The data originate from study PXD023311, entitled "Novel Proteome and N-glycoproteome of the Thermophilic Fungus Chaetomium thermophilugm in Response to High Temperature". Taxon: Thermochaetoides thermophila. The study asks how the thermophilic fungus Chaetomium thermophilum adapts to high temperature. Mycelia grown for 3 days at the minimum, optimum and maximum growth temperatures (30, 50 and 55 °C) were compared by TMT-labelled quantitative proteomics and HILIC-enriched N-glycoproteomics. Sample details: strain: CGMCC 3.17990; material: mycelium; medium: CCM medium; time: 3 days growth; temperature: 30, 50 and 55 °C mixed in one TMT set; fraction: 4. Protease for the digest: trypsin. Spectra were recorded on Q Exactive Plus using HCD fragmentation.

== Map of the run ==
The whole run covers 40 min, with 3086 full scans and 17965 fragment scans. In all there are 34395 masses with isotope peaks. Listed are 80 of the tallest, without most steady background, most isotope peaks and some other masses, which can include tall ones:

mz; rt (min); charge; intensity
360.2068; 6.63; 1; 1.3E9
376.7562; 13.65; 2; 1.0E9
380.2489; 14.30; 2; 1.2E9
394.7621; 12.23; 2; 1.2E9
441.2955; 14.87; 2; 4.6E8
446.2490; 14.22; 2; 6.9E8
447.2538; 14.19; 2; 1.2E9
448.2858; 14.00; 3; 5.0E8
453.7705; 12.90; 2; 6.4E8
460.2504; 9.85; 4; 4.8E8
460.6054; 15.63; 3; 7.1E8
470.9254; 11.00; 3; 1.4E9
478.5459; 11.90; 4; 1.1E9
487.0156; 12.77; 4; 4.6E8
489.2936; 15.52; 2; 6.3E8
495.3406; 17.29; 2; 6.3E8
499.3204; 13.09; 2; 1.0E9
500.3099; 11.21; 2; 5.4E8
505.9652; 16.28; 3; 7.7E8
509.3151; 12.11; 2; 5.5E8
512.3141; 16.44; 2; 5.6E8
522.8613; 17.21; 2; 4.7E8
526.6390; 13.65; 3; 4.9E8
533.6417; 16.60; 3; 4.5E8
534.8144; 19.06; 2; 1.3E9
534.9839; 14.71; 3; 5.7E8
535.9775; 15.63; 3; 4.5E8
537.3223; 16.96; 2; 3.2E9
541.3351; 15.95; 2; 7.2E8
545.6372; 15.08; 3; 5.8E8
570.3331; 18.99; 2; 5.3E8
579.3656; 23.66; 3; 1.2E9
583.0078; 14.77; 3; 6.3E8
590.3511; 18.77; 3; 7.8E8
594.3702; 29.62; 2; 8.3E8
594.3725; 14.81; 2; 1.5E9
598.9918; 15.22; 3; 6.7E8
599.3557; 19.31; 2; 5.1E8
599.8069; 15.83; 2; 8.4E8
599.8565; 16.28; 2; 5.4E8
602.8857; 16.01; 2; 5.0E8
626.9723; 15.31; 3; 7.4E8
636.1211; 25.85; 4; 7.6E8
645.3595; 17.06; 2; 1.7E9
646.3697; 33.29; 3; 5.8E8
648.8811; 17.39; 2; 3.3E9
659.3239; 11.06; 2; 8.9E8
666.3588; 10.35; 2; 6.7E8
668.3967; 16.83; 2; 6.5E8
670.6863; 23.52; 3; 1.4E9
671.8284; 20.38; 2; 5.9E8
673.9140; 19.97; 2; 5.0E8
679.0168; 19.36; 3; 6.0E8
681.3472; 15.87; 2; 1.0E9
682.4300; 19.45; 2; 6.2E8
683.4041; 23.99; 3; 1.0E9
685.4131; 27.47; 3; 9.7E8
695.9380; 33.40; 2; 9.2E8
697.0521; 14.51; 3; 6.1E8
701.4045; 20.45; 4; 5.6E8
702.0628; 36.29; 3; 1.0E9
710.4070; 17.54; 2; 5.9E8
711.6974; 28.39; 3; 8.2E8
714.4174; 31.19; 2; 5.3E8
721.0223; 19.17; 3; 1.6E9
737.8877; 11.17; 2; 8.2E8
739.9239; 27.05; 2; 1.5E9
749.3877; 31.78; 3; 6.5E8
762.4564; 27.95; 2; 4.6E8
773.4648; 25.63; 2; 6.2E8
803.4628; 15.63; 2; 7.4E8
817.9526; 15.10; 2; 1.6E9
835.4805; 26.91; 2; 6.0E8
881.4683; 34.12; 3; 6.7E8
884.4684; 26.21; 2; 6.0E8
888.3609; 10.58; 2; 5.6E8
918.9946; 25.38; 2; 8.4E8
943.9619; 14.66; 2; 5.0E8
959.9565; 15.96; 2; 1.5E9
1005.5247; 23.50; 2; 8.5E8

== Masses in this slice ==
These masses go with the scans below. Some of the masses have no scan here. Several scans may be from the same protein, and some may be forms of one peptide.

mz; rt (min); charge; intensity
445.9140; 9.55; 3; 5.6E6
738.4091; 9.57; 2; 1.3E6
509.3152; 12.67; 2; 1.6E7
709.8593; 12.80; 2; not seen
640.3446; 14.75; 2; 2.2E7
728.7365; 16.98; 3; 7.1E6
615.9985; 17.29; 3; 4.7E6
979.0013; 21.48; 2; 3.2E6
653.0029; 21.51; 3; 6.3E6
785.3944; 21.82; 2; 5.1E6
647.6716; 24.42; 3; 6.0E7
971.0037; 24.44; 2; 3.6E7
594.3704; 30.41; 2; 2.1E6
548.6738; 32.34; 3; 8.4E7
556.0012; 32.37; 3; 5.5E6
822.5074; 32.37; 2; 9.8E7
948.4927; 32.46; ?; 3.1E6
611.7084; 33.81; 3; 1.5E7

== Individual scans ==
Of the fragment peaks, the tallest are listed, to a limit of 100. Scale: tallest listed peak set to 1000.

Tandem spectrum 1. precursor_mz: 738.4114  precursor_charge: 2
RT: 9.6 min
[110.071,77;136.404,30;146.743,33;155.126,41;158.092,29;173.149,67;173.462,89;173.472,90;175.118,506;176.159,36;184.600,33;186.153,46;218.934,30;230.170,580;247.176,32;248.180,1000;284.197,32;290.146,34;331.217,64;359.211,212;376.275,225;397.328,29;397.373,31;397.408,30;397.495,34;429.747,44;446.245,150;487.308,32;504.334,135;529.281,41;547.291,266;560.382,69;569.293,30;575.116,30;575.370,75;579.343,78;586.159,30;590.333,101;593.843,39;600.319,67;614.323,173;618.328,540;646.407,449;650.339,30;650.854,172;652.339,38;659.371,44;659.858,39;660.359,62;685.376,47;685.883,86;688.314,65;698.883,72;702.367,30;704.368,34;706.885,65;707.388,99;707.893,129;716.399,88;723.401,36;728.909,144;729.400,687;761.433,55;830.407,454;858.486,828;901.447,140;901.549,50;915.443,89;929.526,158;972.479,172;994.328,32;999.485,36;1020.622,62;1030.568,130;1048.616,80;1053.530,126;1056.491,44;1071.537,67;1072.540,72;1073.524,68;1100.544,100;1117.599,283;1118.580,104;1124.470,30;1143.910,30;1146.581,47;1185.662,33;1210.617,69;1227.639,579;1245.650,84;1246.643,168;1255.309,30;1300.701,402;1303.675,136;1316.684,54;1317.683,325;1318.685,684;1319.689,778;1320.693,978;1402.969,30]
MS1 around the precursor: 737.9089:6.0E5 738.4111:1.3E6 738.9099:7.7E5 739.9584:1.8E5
Peak assignments: -
Sequence: no confident match

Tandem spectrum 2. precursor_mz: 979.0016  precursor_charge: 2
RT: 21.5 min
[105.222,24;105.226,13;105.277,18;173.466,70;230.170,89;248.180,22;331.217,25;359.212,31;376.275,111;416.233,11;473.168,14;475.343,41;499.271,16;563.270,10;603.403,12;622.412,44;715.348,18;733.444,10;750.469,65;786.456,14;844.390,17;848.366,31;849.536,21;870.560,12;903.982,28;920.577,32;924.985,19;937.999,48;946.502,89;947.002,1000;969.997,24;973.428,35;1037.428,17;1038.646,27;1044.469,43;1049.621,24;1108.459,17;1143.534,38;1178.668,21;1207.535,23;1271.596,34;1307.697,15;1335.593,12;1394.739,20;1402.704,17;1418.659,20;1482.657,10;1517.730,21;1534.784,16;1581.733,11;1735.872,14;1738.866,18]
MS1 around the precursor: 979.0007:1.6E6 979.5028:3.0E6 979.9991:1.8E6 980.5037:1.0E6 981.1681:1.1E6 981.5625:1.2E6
Peak assignments: 230.170 -> tag ion, 331.217 -> a(1), 359.212 -> b(1), 376.275 -> y(1), 416.233 -> b(2), 475.343 -> y(2), 499.271 -> b(3)-CH4SO, 563.270 -> b(3), 622.412 -> y(3), 715.348 -> b(5)-CH4SO, 733.444 -> y(4)-NH3, 750.469 -> y(4), 844.390 -> b(6)-CH4SO, 849.536 -> y(5), 920.577 -> y(6), 947.002 -> parent-CH4SO++, 969.997 -> parent-H2O++, 973.428 -> b(7)-CH4SO, 1037.428 -> b(7), 1044.469 -> b(8)-CH4SO, 1049.621 -> y(7), 1108.459 -> b(8), 1143.534 -> b(9)-CH4SO, 1178.668 -> y(8), 1207.535 -> b(9), 1271.596 -> b(10)-CH4SO, 1307.697 -> y(9), 1335.593 -> b(10), 1394.739 -> y(10), 1418.659 -> b(11)-CH4SO, 1482.657 -> b(11), 1517.730 -> b(12)-CH4SO, 1534.784 -> y(12)-CH4SO, 1581.733 -> b(12)
Sequence: (tmt)-EGM(ox)SEEEAVQFVK(tmt), confident, 99%
Protein: Proteasome subunit beta (CTHT_0000100, G0RXR3, Chaetomium thermophilum)

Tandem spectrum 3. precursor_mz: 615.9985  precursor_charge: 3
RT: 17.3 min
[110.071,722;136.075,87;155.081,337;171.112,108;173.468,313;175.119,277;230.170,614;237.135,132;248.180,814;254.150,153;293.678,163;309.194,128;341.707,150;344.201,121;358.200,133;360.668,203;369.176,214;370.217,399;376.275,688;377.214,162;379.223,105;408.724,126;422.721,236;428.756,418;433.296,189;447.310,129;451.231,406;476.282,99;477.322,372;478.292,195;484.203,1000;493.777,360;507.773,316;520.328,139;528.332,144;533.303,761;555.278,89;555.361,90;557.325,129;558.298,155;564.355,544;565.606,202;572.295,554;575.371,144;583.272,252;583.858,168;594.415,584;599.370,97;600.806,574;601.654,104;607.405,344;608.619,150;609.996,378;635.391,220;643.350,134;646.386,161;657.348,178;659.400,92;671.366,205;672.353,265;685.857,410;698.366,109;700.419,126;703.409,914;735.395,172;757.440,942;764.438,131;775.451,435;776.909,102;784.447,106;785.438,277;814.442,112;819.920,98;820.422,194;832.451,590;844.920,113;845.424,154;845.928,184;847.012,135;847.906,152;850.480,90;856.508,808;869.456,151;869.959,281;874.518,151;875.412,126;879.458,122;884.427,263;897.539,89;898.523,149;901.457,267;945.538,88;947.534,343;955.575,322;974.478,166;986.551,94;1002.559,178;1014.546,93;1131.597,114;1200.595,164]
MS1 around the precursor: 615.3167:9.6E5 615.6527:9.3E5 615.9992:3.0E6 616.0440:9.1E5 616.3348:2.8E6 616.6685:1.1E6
Peak assignments: 175.119 -> y(1), 230.170 -> tag ion, 293.678 -> b(3)++, 358.200 -> b(4)++, 377.214 -> y(3), 422.721 -> b(5)++, 451.231 -> b(6)++, 476.282 -> y(4), 507.773 -> b(7)++, 533.303 -> y(5), 572.295 -> b(8)++, 600.806 -> b(9)++, 609.996 -> parent-H2O+++, 646.386 -> y(6), 657.348 -> b(10)++, 685.857 -> b(11)++, 698.366 -> b(4)-NH3, 703.409 -> y(7), 735.395 -> b(12)++, 776.909 -> b(13)-H2O++, 814.442 -> y(8)-H2O, 832.451 -> y(8), 884.427 -> b(6)-NH3, 901.457 -> b(6), 945.538 -> y(9), 986.551 -> a(7), 1002.559 -> y(10), 1014.546 -> b(7), 1131.597 -> y(11), 1200.595 -> b(9)
Sequence: (tmt)-RAEEEGLEGLGVTTR, confident, 99%
Protein: Required for respiratory growth protein 7, mitochondrial (CTHT_0029540, G0S8D9, Chaetomium thermophilum)

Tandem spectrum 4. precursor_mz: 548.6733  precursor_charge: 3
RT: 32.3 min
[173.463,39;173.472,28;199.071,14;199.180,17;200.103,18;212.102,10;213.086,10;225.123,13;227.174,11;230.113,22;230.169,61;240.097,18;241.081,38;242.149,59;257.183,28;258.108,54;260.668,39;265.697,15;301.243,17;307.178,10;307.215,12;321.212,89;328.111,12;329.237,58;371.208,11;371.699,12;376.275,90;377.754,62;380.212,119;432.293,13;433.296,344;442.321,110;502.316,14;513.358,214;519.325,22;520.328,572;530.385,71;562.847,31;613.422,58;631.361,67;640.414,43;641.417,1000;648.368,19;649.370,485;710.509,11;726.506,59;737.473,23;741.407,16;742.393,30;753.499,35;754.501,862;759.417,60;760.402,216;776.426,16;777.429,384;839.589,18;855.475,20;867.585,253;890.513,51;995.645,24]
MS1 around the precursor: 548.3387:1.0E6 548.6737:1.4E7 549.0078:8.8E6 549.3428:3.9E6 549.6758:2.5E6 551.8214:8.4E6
Peak assignments: 199.180 -> internal-LL-CO, 200.103 -> internal-AQ, 227.174 -> internal-LL, 230.113 -> internal-QE-CO, 230.169 -> tag ion, 240.097 -> internal-QE-H2O, 242.149 -> internal-QL, 258.108 -> internal-QE, 260.668 -> y(3)++, 301.243 -> a(1), 329.237 -> b(1), 376.275 -> y(1), 380.212 -> y(5)-H2O++, 433.296 -> y(2), 442.321 -> b(2), 502.316 -> y(3)-H2O, 513.358 -> b(3), 520.328 -> y(3), 613.422 -> a(4), 631.361 -> y(4)-H2O, 641.417 -> b(4), 649.370 -> y(4), 726.506 -> a(5), 737.473 -> b(5)-NH3, 754.501 -> b(5), 759.417 -> y(5)-H2O, 760.402 -> y(5)-NH3, 777.429 -> y(5), 839.589 -> a(6), 867.585 -> b(6), 890.513 -> y(6), 995.645 -> b(7)
Sequence: (tmt)-VIAQLLQESGK(tmt), confident, 99%
Protein: Prohibitin (CTHT_0057460, G0SCJ5, Chaetomium thermophilum)

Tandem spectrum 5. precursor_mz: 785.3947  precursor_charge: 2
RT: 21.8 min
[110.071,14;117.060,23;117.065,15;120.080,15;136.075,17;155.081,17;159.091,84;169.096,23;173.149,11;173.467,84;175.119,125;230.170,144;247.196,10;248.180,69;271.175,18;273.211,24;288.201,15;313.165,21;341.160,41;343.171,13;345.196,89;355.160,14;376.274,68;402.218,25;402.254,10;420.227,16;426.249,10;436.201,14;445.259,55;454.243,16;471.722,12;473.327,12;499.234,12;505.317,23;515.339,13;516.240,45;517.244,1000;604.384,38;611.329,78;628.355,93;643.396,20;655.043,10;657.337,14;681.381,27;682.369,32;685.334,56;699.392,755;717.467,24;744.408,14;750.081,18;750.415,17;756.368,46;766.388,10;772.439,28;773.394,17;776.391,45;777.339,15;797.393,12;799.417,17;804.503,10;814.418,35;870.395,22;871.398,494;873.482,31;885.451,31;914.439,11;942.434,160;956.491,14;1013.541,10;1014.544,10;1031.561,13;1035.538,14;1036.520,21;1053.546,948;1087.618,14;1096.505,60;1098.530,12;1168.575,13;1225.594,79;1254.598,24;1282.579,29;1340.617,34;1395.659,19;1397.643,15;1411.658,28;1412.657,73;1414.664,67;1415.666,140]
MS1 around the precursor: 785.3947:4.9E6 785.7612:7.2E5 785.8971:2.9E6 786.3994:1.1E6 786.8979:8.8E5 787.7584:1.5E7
Peak assignments: 155.081 -> internal-PG, 159.091 -> W immonium, 169.096 -> internal-PA, 175.119 -> y(1), 230.170 -> tag ion, 271.175 -> y(2)-NH3, 288.201 -> y(2), 341.160 -> internal-PGW, 345.196 -> b(1), 355.160 -> internal-DPAA, 402.218 -> b(2), 454.243 -> internal-PGWI, 499.234 -> b(3)-H2O, 517.244 -> b(3), 611.329 -> y(5)-NH3, 628.355 -> y(5), 657.337 -> a(5), 682.369 -> y(6)-NH3, 685.334 -> b(5), 699.392 -> y(6), 756.368 -> b(6), 776.391 -> parent-H2O++, 797.393 -> y(7)-NH3, 814.418 -> y(7), 871.398 -> b(7), 885.451 -> y(8), 914.439 -> a(8), 942.434 -> b(8), 956.491 -> y(9), 1035.538 -> y(10)-H2O, 1036.520 -> y(10)-NH3, 1053.546 -> y(10), 1096.505 -> b(10), 1168.575 -> y(11), 1225.594 -> y(12), 1254.598 -> a(11), 1282.579 -> b(11), 1395.659 -> b(12)
Sequence: (tmt)-DGDPAADAPGWIR, confident, 99%
Protein: allantoicase (CTHT_0002780, G0RZF5, Chaetomium thermophilum)

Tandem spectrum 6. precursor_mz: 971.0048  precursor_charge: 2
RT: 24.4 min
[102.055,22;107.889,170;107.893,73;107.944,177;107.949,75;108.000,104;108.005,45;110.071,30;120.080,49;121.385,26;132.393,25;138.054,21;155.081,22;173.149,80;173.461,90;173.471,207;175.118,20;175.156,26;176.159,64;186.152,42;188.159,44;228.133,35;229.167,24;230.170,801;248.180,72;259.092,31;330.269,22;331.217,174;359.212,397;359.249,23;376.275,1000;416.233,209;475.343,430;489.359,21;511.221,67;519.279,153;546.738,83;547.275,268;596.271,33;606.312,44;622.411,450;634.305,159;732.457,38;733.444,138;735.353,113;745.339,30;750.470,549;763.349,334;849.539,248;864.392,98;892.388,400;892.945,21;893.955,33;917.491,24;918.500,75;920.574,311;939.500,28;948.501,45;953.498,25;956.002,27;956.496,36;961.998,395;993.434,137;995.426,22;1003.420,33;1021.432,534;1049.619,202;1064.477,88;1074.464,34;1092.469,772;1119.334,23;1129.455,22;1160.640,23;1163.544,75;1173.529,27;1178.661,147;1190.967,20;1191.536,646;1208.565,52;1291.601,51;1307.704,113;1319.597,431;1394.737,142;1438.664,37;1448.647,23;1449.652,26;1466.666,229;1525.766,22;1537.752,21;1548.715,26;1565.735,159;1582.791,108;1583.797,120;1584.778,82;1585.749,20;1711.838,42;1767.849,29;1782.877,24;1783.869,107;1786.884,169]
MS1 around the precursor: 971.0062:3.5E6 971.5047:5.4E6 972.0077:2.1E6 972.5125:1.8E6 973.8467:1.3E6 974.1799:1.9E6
Compared with scan 2, the neutral mass is about 15.99 Da lighter. The peaks in common include scan 2's y(3), y(4), y(5), y(6), y(7), y(8), y(9) and y(10). Shifted by that mass: that scan's b(3) to 547.275, b(7) to 1021.432, b(8) to 1092.469, b(9) to 1191.536, b(10) to 1319.597.
Peak assignments: 102.055 -> E immonium, 120.080 -> F immonium, 228.133 -> internal-VQ, 230.170 -> tag ion, 259.092 -> internal-EE, 331.217 -> a(1), 359.212 -> b(1), 359.249 -> y(1)-NH3, 376.275 -> y(1), 416.233 -> b(2), 475.343 -> y(2), 519.279 -> a(3), 547.275 -> b(3), 606.312 -> a(4), 622.411 -> y(3), 634.305 -> b(4), 732.457 -> y(4)-H2O, 733.444 -> y(4)-NH3, 735.353 -> a(5), 745.339 -> b(5)-H2O, 750.470 -> y(4), 763.349 -> b(5), 849.539 -> y(5), 864.392 -> a(6), 892.388 -> b(6), 920.574 -> y(6), 961.998 -> parent-H2O++, 993.434 -> a(7), 1003.420 -> b(7)-H2O, 1021.432 -> b(7), 1049.619 -> y(7), 1064.477 -> a(8), 1074.464 -> b(8)-H2O, 1092.469 -> b(8), 1160.640 -> y(8)-H2O, 1163.544 -> a(9), 1173.529 -> b(9)-H2O, 1178.661 -> y(8), 1191.536 -> b(9), 1291.601 -> a(10), 1307.704 -> y(9), 1319.597 -> b(10), 1394.737 -> y(10), 1438.664 -> a(11), 1448.647 -> b(11)-H2O, 1449.652 -> b(11)-H2O iso1, 1466.666 -> b(11), 1525.766 -> y(11), 1548.715 -> b(12)-NH3, 1565.735 -> b(12), 1582.791 -> y(12), 1583.797 -> y(12) iso1
Sequence: (tmt)-EGMSEEEAVQFVK(tmt), confident, 99%
Protein: Proteasome subunit beta (CTHT_0000100, G0RXR3, Chaetomium thermophilum)

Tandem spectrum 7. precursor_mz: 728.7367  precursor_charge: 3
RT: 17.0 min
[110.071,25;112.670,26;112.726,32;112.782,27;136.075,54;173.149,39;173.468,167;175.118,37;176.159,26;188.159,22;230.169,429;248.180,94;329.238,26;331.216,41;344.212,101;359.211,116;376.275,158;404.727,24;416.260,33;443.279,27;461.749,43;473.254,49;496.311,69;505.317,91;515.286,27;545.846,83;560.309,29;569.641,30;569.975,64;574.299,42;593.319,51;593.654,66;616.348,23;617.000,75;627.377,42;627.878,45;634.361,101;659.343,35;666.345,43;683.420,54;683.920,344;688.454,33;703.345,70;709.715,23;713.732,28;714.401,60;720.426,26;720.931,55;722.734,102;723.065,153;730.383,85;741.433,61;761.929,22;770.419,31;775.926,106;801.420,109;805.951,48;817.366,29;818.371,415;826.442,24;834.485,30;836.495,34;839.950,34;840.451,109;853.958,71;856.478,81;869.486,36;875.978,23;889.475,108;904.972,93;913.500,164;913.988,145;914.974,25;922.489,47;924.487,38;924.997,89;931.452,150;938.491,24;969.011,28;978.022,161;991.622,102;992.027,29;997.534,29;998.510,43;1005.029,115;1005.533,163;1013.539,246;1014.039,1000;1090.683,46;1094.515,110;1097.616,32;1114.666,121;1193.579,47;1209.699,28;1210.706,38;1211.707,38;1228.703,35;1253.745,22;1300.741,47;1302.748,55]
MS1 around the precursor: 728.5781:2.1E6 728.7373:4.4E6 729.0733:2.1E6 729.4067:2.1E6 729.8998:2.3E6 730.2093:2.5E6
Peak assignments: 136.075 -> Y immonium, 230.169 -> tag ion, 331.216 -> a(1), 359.211 -> b(1), 376.275 -> y(1), 473.254 -> b(2), 496.311 -> y(4)++, 505.317 -> y(2), 545.846 -> y(5)++, 574.299 -> b(3), 616.348 -> y(3)-H2O, 627.377 -> y(6)++, 627.878 -> y(6)++ iso1, 634.361 -> y(3), 683.920 -> y(7)++, 703.345 -> b(4), 722.734 -> parent-H2O+++, 723.065 -> parent-NH3+++, 741.433 -> y(8)++, 775.926 -> b(9)++, 805.951 -> y(9)++, 818.371 -> b(5), 840.451 -> b(10)++, 856.478 -> y(10)++, 904.972 -> b(11)++, 913.500 -> y(11)++, 931.452 -> b(6), 991.622 -> y(4), 1090.683 -> y(5), 1094.515 -> b(7), 1193.579 -> b(8), 1253.745 -> y(6)
Sequence: (tmt)-ENTEDLYVK(tmt)EEK(tmt), confident, 99%
Protein: homoisocitrate dehydrogenase (CTHT_0055150, G0SBX6, Chaetomium thermophilum)

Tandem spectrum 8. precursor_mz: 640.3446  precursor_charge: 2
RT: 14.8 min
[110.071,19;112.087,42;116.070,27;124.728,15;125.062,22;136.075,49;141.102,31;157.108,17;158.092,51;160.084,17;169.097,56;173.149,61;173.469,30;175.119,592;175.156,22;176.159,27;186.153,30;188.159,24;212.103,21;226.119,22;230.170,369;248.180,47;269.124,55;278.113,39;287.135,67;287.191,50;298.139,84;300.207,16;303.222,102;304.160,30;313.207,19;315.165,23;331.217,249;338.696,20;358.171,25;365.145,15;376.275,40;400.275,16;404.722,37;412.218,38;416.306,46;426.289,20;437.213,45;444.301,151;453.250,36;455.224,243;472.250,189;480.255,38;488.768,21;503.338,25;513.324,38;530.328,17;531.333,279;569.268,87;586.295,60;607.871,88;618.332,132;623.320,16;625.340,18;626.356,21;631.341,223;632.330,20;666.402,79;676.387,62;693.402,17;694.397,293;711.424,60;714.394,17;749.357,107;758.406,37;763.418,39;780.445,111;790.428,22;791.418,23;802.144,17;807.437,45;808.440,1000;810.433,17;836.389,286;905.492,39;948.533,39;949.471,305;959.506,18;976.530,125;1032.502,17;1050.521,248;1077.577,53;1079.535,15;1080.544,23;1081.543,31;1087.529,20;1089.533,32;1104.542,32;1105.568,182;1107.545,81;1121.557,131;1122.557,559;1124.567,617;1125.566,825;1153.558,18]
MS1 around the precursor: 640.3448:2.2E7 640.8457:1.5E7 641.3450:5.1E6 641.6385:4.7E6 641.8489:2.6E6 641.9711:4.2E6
Peak assignments: 112.087 -> R-NH3 immonium, 136.075 -> Y immonium, 141.102 -> internal-PA-CO, 157.108 -> y(1)-H2O, 158.092 -> y(1)-NH3, 169.097 -> internal-PA, 175.119 -> y(1), 212.103 -> internal-NP, 230.170 -> tag ion, 278.113 -> internal-YN, 287.135 -> y(2)-NH3, 298.139 -> internal-PAE, 303.222 -> a(1), 304.160 -> y(2), 331.217 -> b(1), 358.171 -> y(3)-NH3, 365.145 -> internal-SYN, 416.306 -> a(2), 426.289 -> b(2)-H2O, 444.301 -> b(2), 455.224 -> y(4)-NH3, 472.250 -> y(4), 503.338 -> a(3), 513.324 -> b(3)-H2O, 531.333 -> b(3), 569.268 -> y(5)-NH3, 586.295 -> y(5), 631.341 -> parent-H2O++, 666.402 -> a(4), 676.387 -> b(4)-H2O, 694.397 -> b(4), 749.357 -> y(6), 780.445 -> a(5), 790.428 -> b(5)-H2O, 791.418 -> b(5)-NH3, 808.440 -> b(5), 836.389 -> y(7), 905.492 -> b(6), 948.533 -> a(7), 949.471 -> y(8), 959.506 -> b(7)-NH3, 976.530 -> b(7), 1077.577 -> a(8), 1105.568 -> b(8)
Sequence: (tmt)-TLSYNPAER, confident, 99%
Protein: Coatomer subunit alpha (CTHT_0049000, G0SB59, Chaetomium thermophilum)

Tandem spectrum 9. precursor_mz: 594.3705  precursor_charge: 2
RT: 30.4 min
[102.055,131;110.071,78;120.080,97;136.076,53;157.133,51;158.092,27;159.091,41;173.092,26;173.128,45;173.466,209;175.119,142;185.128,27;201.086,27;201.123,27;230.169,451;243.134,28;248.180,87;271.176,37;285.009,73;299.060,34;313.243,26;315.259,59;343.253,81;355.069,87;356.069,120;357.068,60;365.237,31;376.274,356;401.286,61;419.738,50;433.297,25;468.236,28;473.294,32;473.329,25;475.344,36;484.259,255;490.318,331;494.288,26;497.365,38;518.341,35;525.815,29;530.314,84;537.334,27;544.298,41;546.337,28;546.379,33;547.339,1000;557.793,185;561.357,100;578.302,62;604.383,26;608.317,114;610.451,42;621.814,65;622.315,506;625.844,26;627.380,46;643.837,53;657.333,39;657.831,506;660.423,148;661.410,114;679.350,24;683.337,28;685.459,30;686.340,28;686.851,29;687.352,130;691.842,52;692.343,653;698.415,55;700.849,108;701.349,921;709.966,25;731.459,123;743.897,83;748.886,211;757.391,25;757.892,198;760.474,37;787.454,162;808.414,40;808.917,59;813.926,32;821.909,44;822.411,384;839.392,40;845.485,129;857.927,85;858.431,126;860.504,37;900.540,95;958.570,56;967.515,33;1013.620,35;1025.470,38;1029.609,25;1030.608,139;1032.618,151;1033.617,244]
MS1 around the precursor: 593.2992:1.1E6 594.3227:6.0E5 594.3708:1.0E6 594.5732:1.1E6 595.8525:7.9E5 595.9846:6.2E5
Peak assignments: 102.055 -> E immonium, 120.080 -> F immonium, 158.092 -> y(1)-NH3, 175.119 -> y(1), 230.169 -> tag ion, 271.176 -> y(2)-NH3, 315.259 -> a(1), 343.253 -> b(1), 401.286 -> y(3), 490.318 -> b(2), 561.357 -> b(3), 627.380 -> y(5), 698.415 -> y(6), 787.454 -> b(5), 845.485 -> y(7), 900.540 -> b(6), 1013.620 -> b(7)
Sequence: (tmt)-LFAPEILR, probable, 90%
Protein: 40S ribosomal protein S16-like protein (CTHT_0054540, G0SBR7, Chaetomium thermophilum)

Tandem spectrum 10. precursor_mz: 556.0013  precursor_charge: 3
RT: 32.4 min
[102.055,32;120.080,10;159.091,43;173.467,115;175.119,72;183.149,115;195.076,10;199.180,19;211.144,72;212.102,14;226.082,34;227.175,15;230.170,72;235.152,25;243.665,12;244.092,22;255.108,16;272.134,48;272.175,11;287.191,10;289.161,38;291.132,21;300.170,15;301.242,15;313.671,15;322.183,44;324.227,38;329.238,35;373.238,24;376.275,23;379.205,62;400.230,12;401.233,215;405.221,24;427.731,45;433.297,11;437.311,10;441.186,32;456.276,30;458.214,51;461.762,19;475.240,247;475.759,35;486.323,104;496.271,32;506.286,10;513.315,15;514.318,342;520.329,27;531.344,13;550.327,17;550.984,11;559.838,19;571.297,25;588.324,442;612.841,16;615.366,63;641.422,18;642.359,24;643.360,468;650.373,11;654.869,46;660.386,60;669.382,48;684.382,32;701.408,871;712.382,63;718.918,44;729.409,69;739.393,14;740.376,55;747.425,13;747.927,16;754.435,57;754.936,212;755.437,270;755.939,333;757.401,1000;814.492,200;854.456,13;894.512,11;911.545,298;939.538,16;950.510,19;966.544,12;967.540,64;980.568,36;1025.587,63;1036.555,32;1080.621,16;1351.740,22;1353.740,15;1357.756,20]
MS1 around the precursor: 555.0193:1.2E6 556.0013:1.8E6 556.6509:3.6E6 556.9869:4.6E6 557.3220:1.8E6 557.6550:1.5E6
Peak assignments: -
Sequence: unknown

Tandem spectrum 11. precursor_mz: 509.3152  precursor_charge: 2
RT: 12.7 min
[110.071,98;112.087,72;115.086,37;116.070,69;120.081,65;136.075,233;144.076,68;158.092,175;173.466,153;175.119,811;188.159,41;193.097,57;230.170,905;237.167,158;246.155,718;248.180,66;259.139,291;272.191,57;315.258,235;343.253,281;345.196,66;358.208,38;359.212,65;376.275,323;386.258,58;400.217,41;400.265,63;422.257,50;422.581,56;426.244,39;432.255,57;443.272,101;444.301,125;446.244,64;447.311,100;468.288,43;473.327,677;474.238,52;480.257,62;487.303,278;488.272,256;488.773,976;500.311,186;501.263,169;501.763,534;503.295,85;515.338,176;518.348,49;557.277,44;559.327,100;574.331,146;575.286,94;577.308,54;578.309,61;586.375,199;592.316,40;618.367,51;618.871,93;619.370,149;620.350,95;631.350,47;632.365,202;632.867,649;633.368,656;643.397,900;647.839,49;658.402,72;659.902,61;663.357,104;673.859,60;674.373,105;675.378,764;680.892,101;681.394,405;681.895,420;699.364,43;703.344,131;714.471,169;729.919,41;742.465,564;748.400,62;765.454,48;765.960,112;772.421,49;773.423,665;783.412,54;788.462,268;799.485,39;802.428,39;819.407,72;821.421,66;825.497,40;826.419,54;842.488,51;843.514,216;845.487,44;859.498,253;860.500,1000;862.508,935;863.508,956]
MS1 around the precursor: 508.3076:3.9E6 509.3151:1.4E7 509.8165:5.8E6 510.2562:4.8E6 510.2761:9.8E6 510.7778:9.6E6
Peak assignments: 112.087 -> R-NH3 immonium, 158.092 -> y(1)-NH3, 175.119 -> y(1), 230.170 -> tag ion, 259.139 -> y(2)-NH3, 315.258 -> a(1), 343.253 -> b(1), 358.208 -> y(3)-NH3, 432.255 -> y(4), 444.301 -> b(2), 500.311 -> parent-H2O++, 503.295 -> y(5), 515.338 -> b(3), 574.331 -> y(6), 586.375 -> b(4), 643.397 -> b(5), 675.378 -> y(7), 714.471 -> a(6), 742.465 -> b(6), 825.497 -> b(7)-H2O, 843.514 -> b(7)
Sequence: (tmt)-ITAAGVTR, confident, 99%
Protein: Sorting nexin MVP1 (CTHT_0072190, G0SFU7, Chaetomium thermophilum)

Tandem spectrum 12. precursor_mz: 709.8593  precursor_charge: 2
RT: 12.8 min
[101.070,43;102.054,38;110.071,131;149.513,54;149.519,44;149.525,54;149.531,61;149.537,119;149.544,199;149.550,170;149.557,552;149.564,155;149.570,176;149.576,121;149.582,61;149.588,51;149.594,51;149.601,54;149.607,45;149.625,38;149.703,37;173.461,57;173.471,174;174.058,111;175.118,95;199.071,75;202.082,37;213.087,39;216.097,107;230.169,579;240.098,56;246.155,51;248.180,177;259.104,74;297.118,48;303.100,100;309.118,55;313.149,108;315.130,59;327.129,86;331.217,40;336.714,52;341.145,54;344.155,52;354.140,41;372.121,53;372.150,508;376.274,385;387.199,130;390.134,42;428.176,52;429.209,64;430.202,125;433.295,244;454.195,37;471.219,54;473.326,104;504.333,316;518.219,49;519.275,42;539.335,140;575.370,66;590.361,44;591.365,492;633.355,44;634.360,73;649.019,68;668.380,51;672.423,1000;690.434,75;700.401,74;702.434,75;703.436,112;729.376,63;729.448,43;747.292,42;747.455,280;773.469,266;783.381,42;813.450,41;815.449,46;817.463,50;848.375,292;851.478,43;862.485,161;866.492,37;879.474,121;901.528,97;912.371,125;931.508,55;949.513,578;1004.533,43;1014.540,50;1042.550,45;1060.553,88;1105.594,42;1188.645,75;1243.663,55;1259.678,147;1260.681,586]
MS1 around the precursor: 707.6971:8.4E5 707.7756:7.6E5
Peak assignments: 101.070 -> Q immonium, 102.054 -> E immonium, 174.058 -> b(1), 230.169 -> tag ion, 303.100 -> b(2), 372.121 -> b(3)-H2O, 376.274 -> y(1), 390.134 -> b(3), 504.333 -> y(2), 575.370 -> y(3), 672.423 -> y(4), 747.292 -> b(6), 773.469 -> y(5), 901.528 -> y(6)
Sequence: (ac)-MESQQTPAQK(tmt), confident, 99%
Protein: Proteophosphoglycan 5 (CTHT_0023600, G0S502, Chaetomium thermophilum)

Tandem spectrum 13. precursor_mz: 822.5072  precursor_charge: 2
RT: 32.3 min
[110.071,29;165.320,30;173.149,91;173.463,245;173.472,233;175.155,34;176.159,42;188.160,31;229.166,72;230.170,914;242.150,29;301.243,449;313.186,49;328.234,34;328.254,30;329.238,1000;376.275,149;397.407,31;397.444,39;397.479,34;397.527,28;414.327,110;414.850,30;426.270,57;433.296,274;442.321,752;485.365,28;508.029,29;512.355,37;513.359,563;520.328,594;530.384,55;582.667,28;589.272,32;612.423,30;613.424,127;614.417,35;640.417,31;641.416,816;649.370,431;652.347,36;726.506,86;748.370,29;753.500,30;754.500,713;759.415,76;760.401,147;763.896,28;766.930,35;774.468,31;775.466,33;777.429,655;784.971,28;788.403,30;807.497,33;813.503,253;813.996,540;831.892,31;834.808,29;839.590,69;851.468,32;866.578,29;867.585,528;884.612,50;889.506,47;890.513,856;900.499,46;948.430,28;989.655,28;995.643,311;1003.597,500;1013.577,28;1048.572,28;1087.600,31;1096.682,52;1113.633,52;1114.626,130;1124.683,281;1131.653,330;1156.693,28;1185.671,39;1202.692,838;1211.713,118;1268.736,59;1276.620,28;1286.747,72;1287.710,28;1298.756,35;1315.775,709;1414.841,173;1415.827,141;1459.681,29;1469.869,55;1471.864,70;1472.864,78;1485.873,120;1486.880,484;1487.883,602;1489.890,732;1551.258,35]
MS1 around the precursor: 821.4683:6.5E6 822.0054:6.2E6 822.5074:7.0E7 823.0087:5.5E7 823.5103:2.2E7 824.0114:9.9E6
Same neutral mass as scan 4, in a different charge state and at about the same time. Recurring here: scan 4's b(6), b(7), y(1), y(2), y(3), y(4), y(5) and y(6).
Peak assignments: 230.170 -> tag ion, 242.150 -> internal-QL, 301.243 -> a(1), 313.186 -> internal-IAQ, 329.238 -> b(1), 376.275 -> y(1), 414.327 -> a(2), 426.270 -> internal-IAQL, 433.296 -> y(2), 442.321 -> b(2), 485.365 -> a(3), 513.359 -> b(3), 520.328 -> y(3), 613.424 -> a(4), 641.416 -> b(4), 649.370 -> y(4), 726.506 -> a(5), 754.500 -> b(5), 759.415 -> y(5)-H2O, 760.401 -> y(5)-NH3, 777.429 -> y(5), 813.503 -> parent-H2O++, 813.996 -> parent-NH3++, 839.590 -> a(6), 867.585 -> b(6), 890.513 -> y(6), 995.643 -> b(7), 1003.597 -> y(7), 1114.626 -> y(8)-NH3, 1124.683 -> b(8), 1131.653 -> y(8), 1185.671 -> y(9)-NH3, 1202.692 -> y(9), 1211.713 -> b(9), 1268.736 -> b(10), 1298.756 -> y(10)-NH3, 1315.775 -> y(10)
Sequence: (tmt)-VIAQLLQESGK(tmt), confident, 99%
Protein: Prohibitin (CTHT_0057460, G0SCJ5, Chaetomium thermophilum)

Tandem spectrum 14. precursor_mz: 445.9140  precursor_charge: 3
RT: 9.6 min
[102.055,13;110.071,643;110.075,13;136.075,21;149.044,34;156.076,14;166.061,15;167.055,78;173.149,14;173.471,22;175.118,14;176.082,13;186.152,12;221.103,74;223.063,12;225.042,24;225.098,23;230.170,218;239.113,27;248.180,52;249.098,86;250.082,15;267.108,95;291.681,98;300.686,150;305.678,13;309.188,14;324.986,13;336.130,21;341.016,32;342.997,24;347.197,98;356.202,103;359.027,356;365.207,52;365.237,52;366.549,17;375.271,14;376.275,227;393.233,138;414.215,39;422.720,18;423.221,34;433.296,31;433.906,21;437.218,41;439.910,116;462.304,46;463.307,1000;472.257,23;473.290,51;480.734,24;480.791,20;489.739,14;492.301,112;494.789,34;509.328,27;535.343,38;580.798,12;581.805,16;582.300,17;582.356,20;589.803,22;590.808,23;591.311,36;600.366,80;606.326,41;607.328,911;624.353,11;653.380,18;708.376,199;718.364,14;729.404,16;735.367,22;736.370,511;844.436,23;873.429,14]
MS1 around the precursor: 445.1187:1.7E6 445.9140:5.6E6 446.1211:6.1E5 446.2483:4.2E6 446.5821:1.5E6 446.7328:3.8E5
Peak assignments: 102.055 -> E immonium, 110.071 -> H immonium, 136.075 -> Y immonium, 225.098 -> internal-HS, 230.170 -> tag ion, 239.113 -> internal-EH-CO, 249.098 -> internal-EH-H2O, 267.108 -> internal-EH, 291.681 -> y(3)-H2O++, 300.686 -> y(3)++, 356.202 -> y(4)-H2O++, 365.207 -> y(4)++, 365.237 -> a(1), 376.275 -> y(1), 393.233 -> b(1), 422.720 -> y(5)++, 437.218 -> b(5)++, 439.910 -> parent-H2O+++, 463.307 -> y(2), 472.257 -> y(6)++, 480.734 -> b(6)++, 492.301 -> b(2), 582.356 -> y(3)-H2O, 600.366 -> y(3), 607.328 -> b(3), 708.376 -> a(4), 718.364 -> b(4)-H2O, 729.404 -> y(4), 736.370 -> b(4), 844.436 -> y(5), 873.429 -> b(5)
Sequence: (tmt)-YVDEHSK(tmt), confident, 99%
Protein: 40S ribosomal protein S16-like protein (CTHT_0054540, G0SBR7, Chaetomium thermophilum)

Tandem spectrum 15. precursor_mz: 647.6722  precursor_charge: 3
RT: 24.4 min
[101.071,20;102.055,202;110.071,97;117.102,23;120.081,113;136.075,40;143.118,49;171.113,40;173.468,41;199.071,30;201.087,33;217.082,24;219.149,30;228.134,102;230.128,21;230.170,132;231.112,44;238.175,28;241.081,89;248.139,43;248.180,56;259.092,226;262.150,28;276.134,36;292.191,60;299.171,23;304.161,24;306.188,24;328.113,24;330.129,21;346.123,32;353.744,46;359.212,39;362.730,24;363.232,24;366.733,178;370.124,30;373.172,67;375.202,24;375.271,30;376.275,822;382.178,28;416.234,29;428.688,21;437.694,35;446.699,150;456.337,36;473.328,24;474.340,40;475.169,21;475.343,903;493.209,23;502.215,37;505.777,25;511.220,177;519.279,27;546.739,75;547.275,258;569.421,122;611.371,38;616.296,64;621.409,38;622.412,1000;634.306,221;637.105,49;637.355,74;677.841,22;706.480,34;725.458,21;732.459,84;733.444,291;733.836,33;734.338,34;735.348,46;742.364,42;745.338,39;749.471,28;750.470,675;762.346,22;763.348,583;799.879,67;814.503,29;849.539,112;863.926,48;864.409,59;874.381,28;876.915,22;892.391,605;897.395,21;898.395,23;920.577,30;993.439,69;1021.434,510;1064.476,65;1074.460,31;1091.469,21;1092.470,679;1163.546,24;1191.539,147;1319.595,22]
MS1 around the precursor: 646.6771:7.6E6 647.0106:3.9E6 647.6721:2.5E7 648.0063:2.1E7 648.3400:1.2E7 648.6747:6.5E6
The same neutral mass as scan 6, at another charge and at about the same time. Shared peaks include that scan's b(9), b(10), y(1), y(2), y(3), y(4), y(5) and y(6).
Peak assignments: 101.071 -> Q immonium, 102.055 -> E immonium, 120.081 -> F immonium, 143.118 -> internal-AV-CO, 171.113 -> internal-AV, 199.071 -> internal-SE-H2O, 201.087 -> internal-EA, 217.082 -> internal-SE, 228.134 -> internal-VQ, 230.170 -> tag ion, 238.175 -> y(2)++, 241.081 -> internal-EE-H2O, 248.139 -> internal-QF-CO, 259.092 -> internal-EE, 276.134 -> internal-QF, 299.171 -> internal-AVQ, 328.113 -> internal-SEE-H2O, 330.129 -> internal-EEA, 346.123 -> internal-SEE, 359.212 -> b(1), 375.202 -> internal-VQF, 376.275 -> y(1), 416.234 -> b(2), 475.169 -> internal-SEEE, 475.343 -> y(2), 519.279 -> a(3), 547.275 -> b(3), 616.296 -> b(4)-H2O, 622.412 -> y(3), 634.306 -> b(4), 732.459 -> y(4)-H2O, 733.444 -> y(4)-NH3, 745.338 -> b(5)-H2O, 750.470 -> y(4), 763.348 -> b(5), 849.539 -> y(5), 874.381 -> b(6)-H2O, 892.391 -> b(6), 920.577 -> y(6), 993.439 -> a(7), 1021.434 -> b(7), 1064.476 -> a(8), 1074.460 -> b(8)-H2O, 1092.470 -> b(8), 1163.546 -> a(9), 1191.539 -> b(9), 1319.595 -> b(10)
Sequence: (tmt)-EGMSEEEAVQFVK(tmt), confident, 99%
Protein: Proteasome subunit beta (CTHT_0000100, G0RXR3, Chaetomium thermophilum)

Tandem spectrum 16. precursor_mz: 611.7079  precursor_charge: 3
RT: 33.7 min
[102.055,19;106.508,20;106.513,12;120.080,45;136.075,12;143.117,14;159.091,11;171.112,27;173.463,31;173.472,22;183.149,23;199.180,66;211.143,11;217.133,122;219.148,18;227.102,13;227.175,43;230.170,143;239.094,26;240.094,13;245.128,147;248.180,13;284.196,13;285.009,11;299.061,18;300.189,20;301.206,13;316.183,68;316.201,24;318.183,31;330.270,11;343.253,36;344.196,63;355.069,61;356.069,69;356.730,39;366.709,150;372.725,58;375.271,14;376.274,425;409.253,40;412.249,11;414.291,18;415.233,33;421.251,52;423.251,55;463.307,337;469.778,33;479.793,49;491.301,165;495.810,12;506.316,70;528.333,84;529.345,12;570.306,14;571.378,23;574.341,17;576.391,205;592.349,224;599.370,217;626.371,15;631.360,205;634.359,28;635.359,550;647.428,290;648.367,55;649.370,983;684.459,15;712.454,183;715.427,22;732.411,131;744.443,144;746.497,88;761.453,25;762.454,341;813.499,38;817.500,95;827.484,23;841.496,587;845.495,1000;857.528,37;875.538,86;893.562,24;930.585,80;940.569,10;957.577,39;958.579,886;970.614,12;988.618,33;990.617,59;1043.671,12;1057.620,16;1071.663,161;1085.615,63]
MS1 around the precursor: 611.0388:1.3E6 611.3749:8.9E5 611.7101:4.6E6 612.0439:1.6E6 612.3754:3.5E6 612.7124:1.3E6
Peak assignments: 102.055 -> E immonium, 136.075 -> Y immonium, 143.117 -> internal-LG-CO, 171.112 -> internal-LG, 183.149 -> internal-PI-CO, 199.180 -> internal-IL-CO, 211.143 -> internal-PI, 227.102 -> internal-EP, 227.175 -> internal-IL, 230.170 -> tag ion, 284.196 -> internal-ILG, 316.183 -> y(4)-H2O++, 343.253 -> b(1), 372.725 -> y(5)-H2O++, 376.274 -> y(1), 491.301 -> y(2), 506.316 -> b(2), 574.341 -> y(3)-H2O, 592.349 -> y(3), 631.360 -> y(4)-H2O, 635.359 -> b(3), 649.370 -> y(4), 732.411 -> b(4), 744.443 -> y(5)-H2O, 762.454 -> y(5), 817.500 -> a(5), 827.484 -> b(5)-H2O, 845.495 -> b(5), 857.528 -> y(6)-H2O, 875.538 -> y(6), 930.585 -> a(6), 940.569 -> b(6)-H2O, 958.579 -> b(6), 970.614 -> y(7)-H2O, 988.618 -> y(7), 1043.671 -> a(7), 1071.663 -> b(7)
Sequence: (tmt)-LYEPILILGTDK(tmt), confident, 99%
Protein: 40S ribosomal protein S16-like protein (CTHT_0054540, G0SBR7, Chaetomium thermophilum)
Probably co-isolated: (tmt)-ALNALEPFVALSK(tmt) (3+), giving 414.291 -> b(2), 463.307 -> y(2), 528.333 -> b(3), 576.391 -> y(3), 599.370 -> b(4), 647.428 -> y(4), 712.454 -> b(5), 746.497 -> y(5), 841.496 -> b(6), 893.562 -> y(6), 990.617 -> y(7), 1085.615 -> b(8)

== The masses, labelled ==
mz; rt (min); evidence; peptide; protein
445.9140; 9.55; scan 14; (tmt)-YVDEHSK(tmt); 40S ribosomal protein S16-like protein (G0SBR7)
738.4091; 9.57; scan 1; unlabelled; -
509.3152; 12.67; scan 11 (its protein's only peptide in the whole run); (tmt)-ITAAGVTR; Sorting nexin MVP1 (G0SFU7) (rests on one peptide)
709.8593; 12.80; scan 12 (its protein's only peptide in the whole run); (ac)-MESQQTPAQK(tmt); Proteophosphoglycan 5 (G0S502) (rests on one peptide)
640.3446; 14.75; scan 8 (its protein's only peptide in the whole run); (tmt)-TLSYNPAER; Coatomer subunit alpha (G0SB59) (rests on one peptide)
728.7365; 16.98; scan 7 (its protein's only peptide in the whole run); (tmt)-ENTEDLYVK(tmt)EEK(tmt); homoisocitrate dehydrogenase (G0SBX6) (rests on one peptide)
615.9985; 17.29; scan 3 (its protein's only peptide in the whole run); (tmt)-RAEEEGLEGLGVTTR; Required for respiratory growth protein 7, mitochondrial (G0S8D9) (rests on one peptide)
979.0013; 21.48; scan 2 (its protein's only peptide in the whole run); (tmt)-EGM(ox)SEEEAVQFVK(tmt); Proteasome subunit beta (G0RXR3) (rests on one peptide)
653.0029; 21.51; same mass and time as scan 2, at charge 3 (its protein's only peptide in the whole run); (tmt)-EGM(ox)SEEEAVQFVK(tmt); Proteasome subunit beta (G0RXR3) (rests on one peptide)
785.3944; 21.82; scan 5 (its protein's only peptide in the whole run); (tmt)-DGDPAADAPGWIR; allantoicase (G0RZF5) (rests on one peptide)
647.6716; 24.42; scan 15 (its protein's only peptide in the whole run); (tmt)-EGMSEEEAVQFVK(tmt); Proteasome subunit beta (G0RXR3) (rests on one peptide)
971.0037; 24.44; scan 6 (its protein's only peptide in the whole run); (tmt)-EGMSEEEAVQFVK(tmt); Proteasome subunit beta (G0RXR3) (rests on one peptide)
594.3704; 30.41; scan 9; (tmt)-LFAPEILR; 40S ribosomal protein S16-like protein (G0SBR7)
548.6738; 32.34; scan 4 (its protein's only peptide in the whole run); (tmt)-VIAQLLQESGK(tmt); Prohibitin (G0SCJ5) (rests on one peptide)
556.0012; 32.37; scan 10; unlabelled; -
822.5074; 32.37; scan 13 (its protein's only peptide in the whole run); (tmt)-VIAQLLQESGK(tmt); Prohibitin (G0SCJ5) (rests on one peptide)
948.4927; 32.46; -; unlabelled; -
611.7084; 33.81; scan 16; (tmt)-LYEPILILGTDK(tmt); 40S ribosomal protein S16-like protein (G0SBR7)

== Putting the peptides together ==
- Scans 9, 14 and 16: 3 peptides of 40S ribosomal protein S16-like protein (CTHT_0054540, G0SBR7, Chaetomium thermophilum). These scans cover residues 38-45, 48-59 and 96-102 of its 143 residues.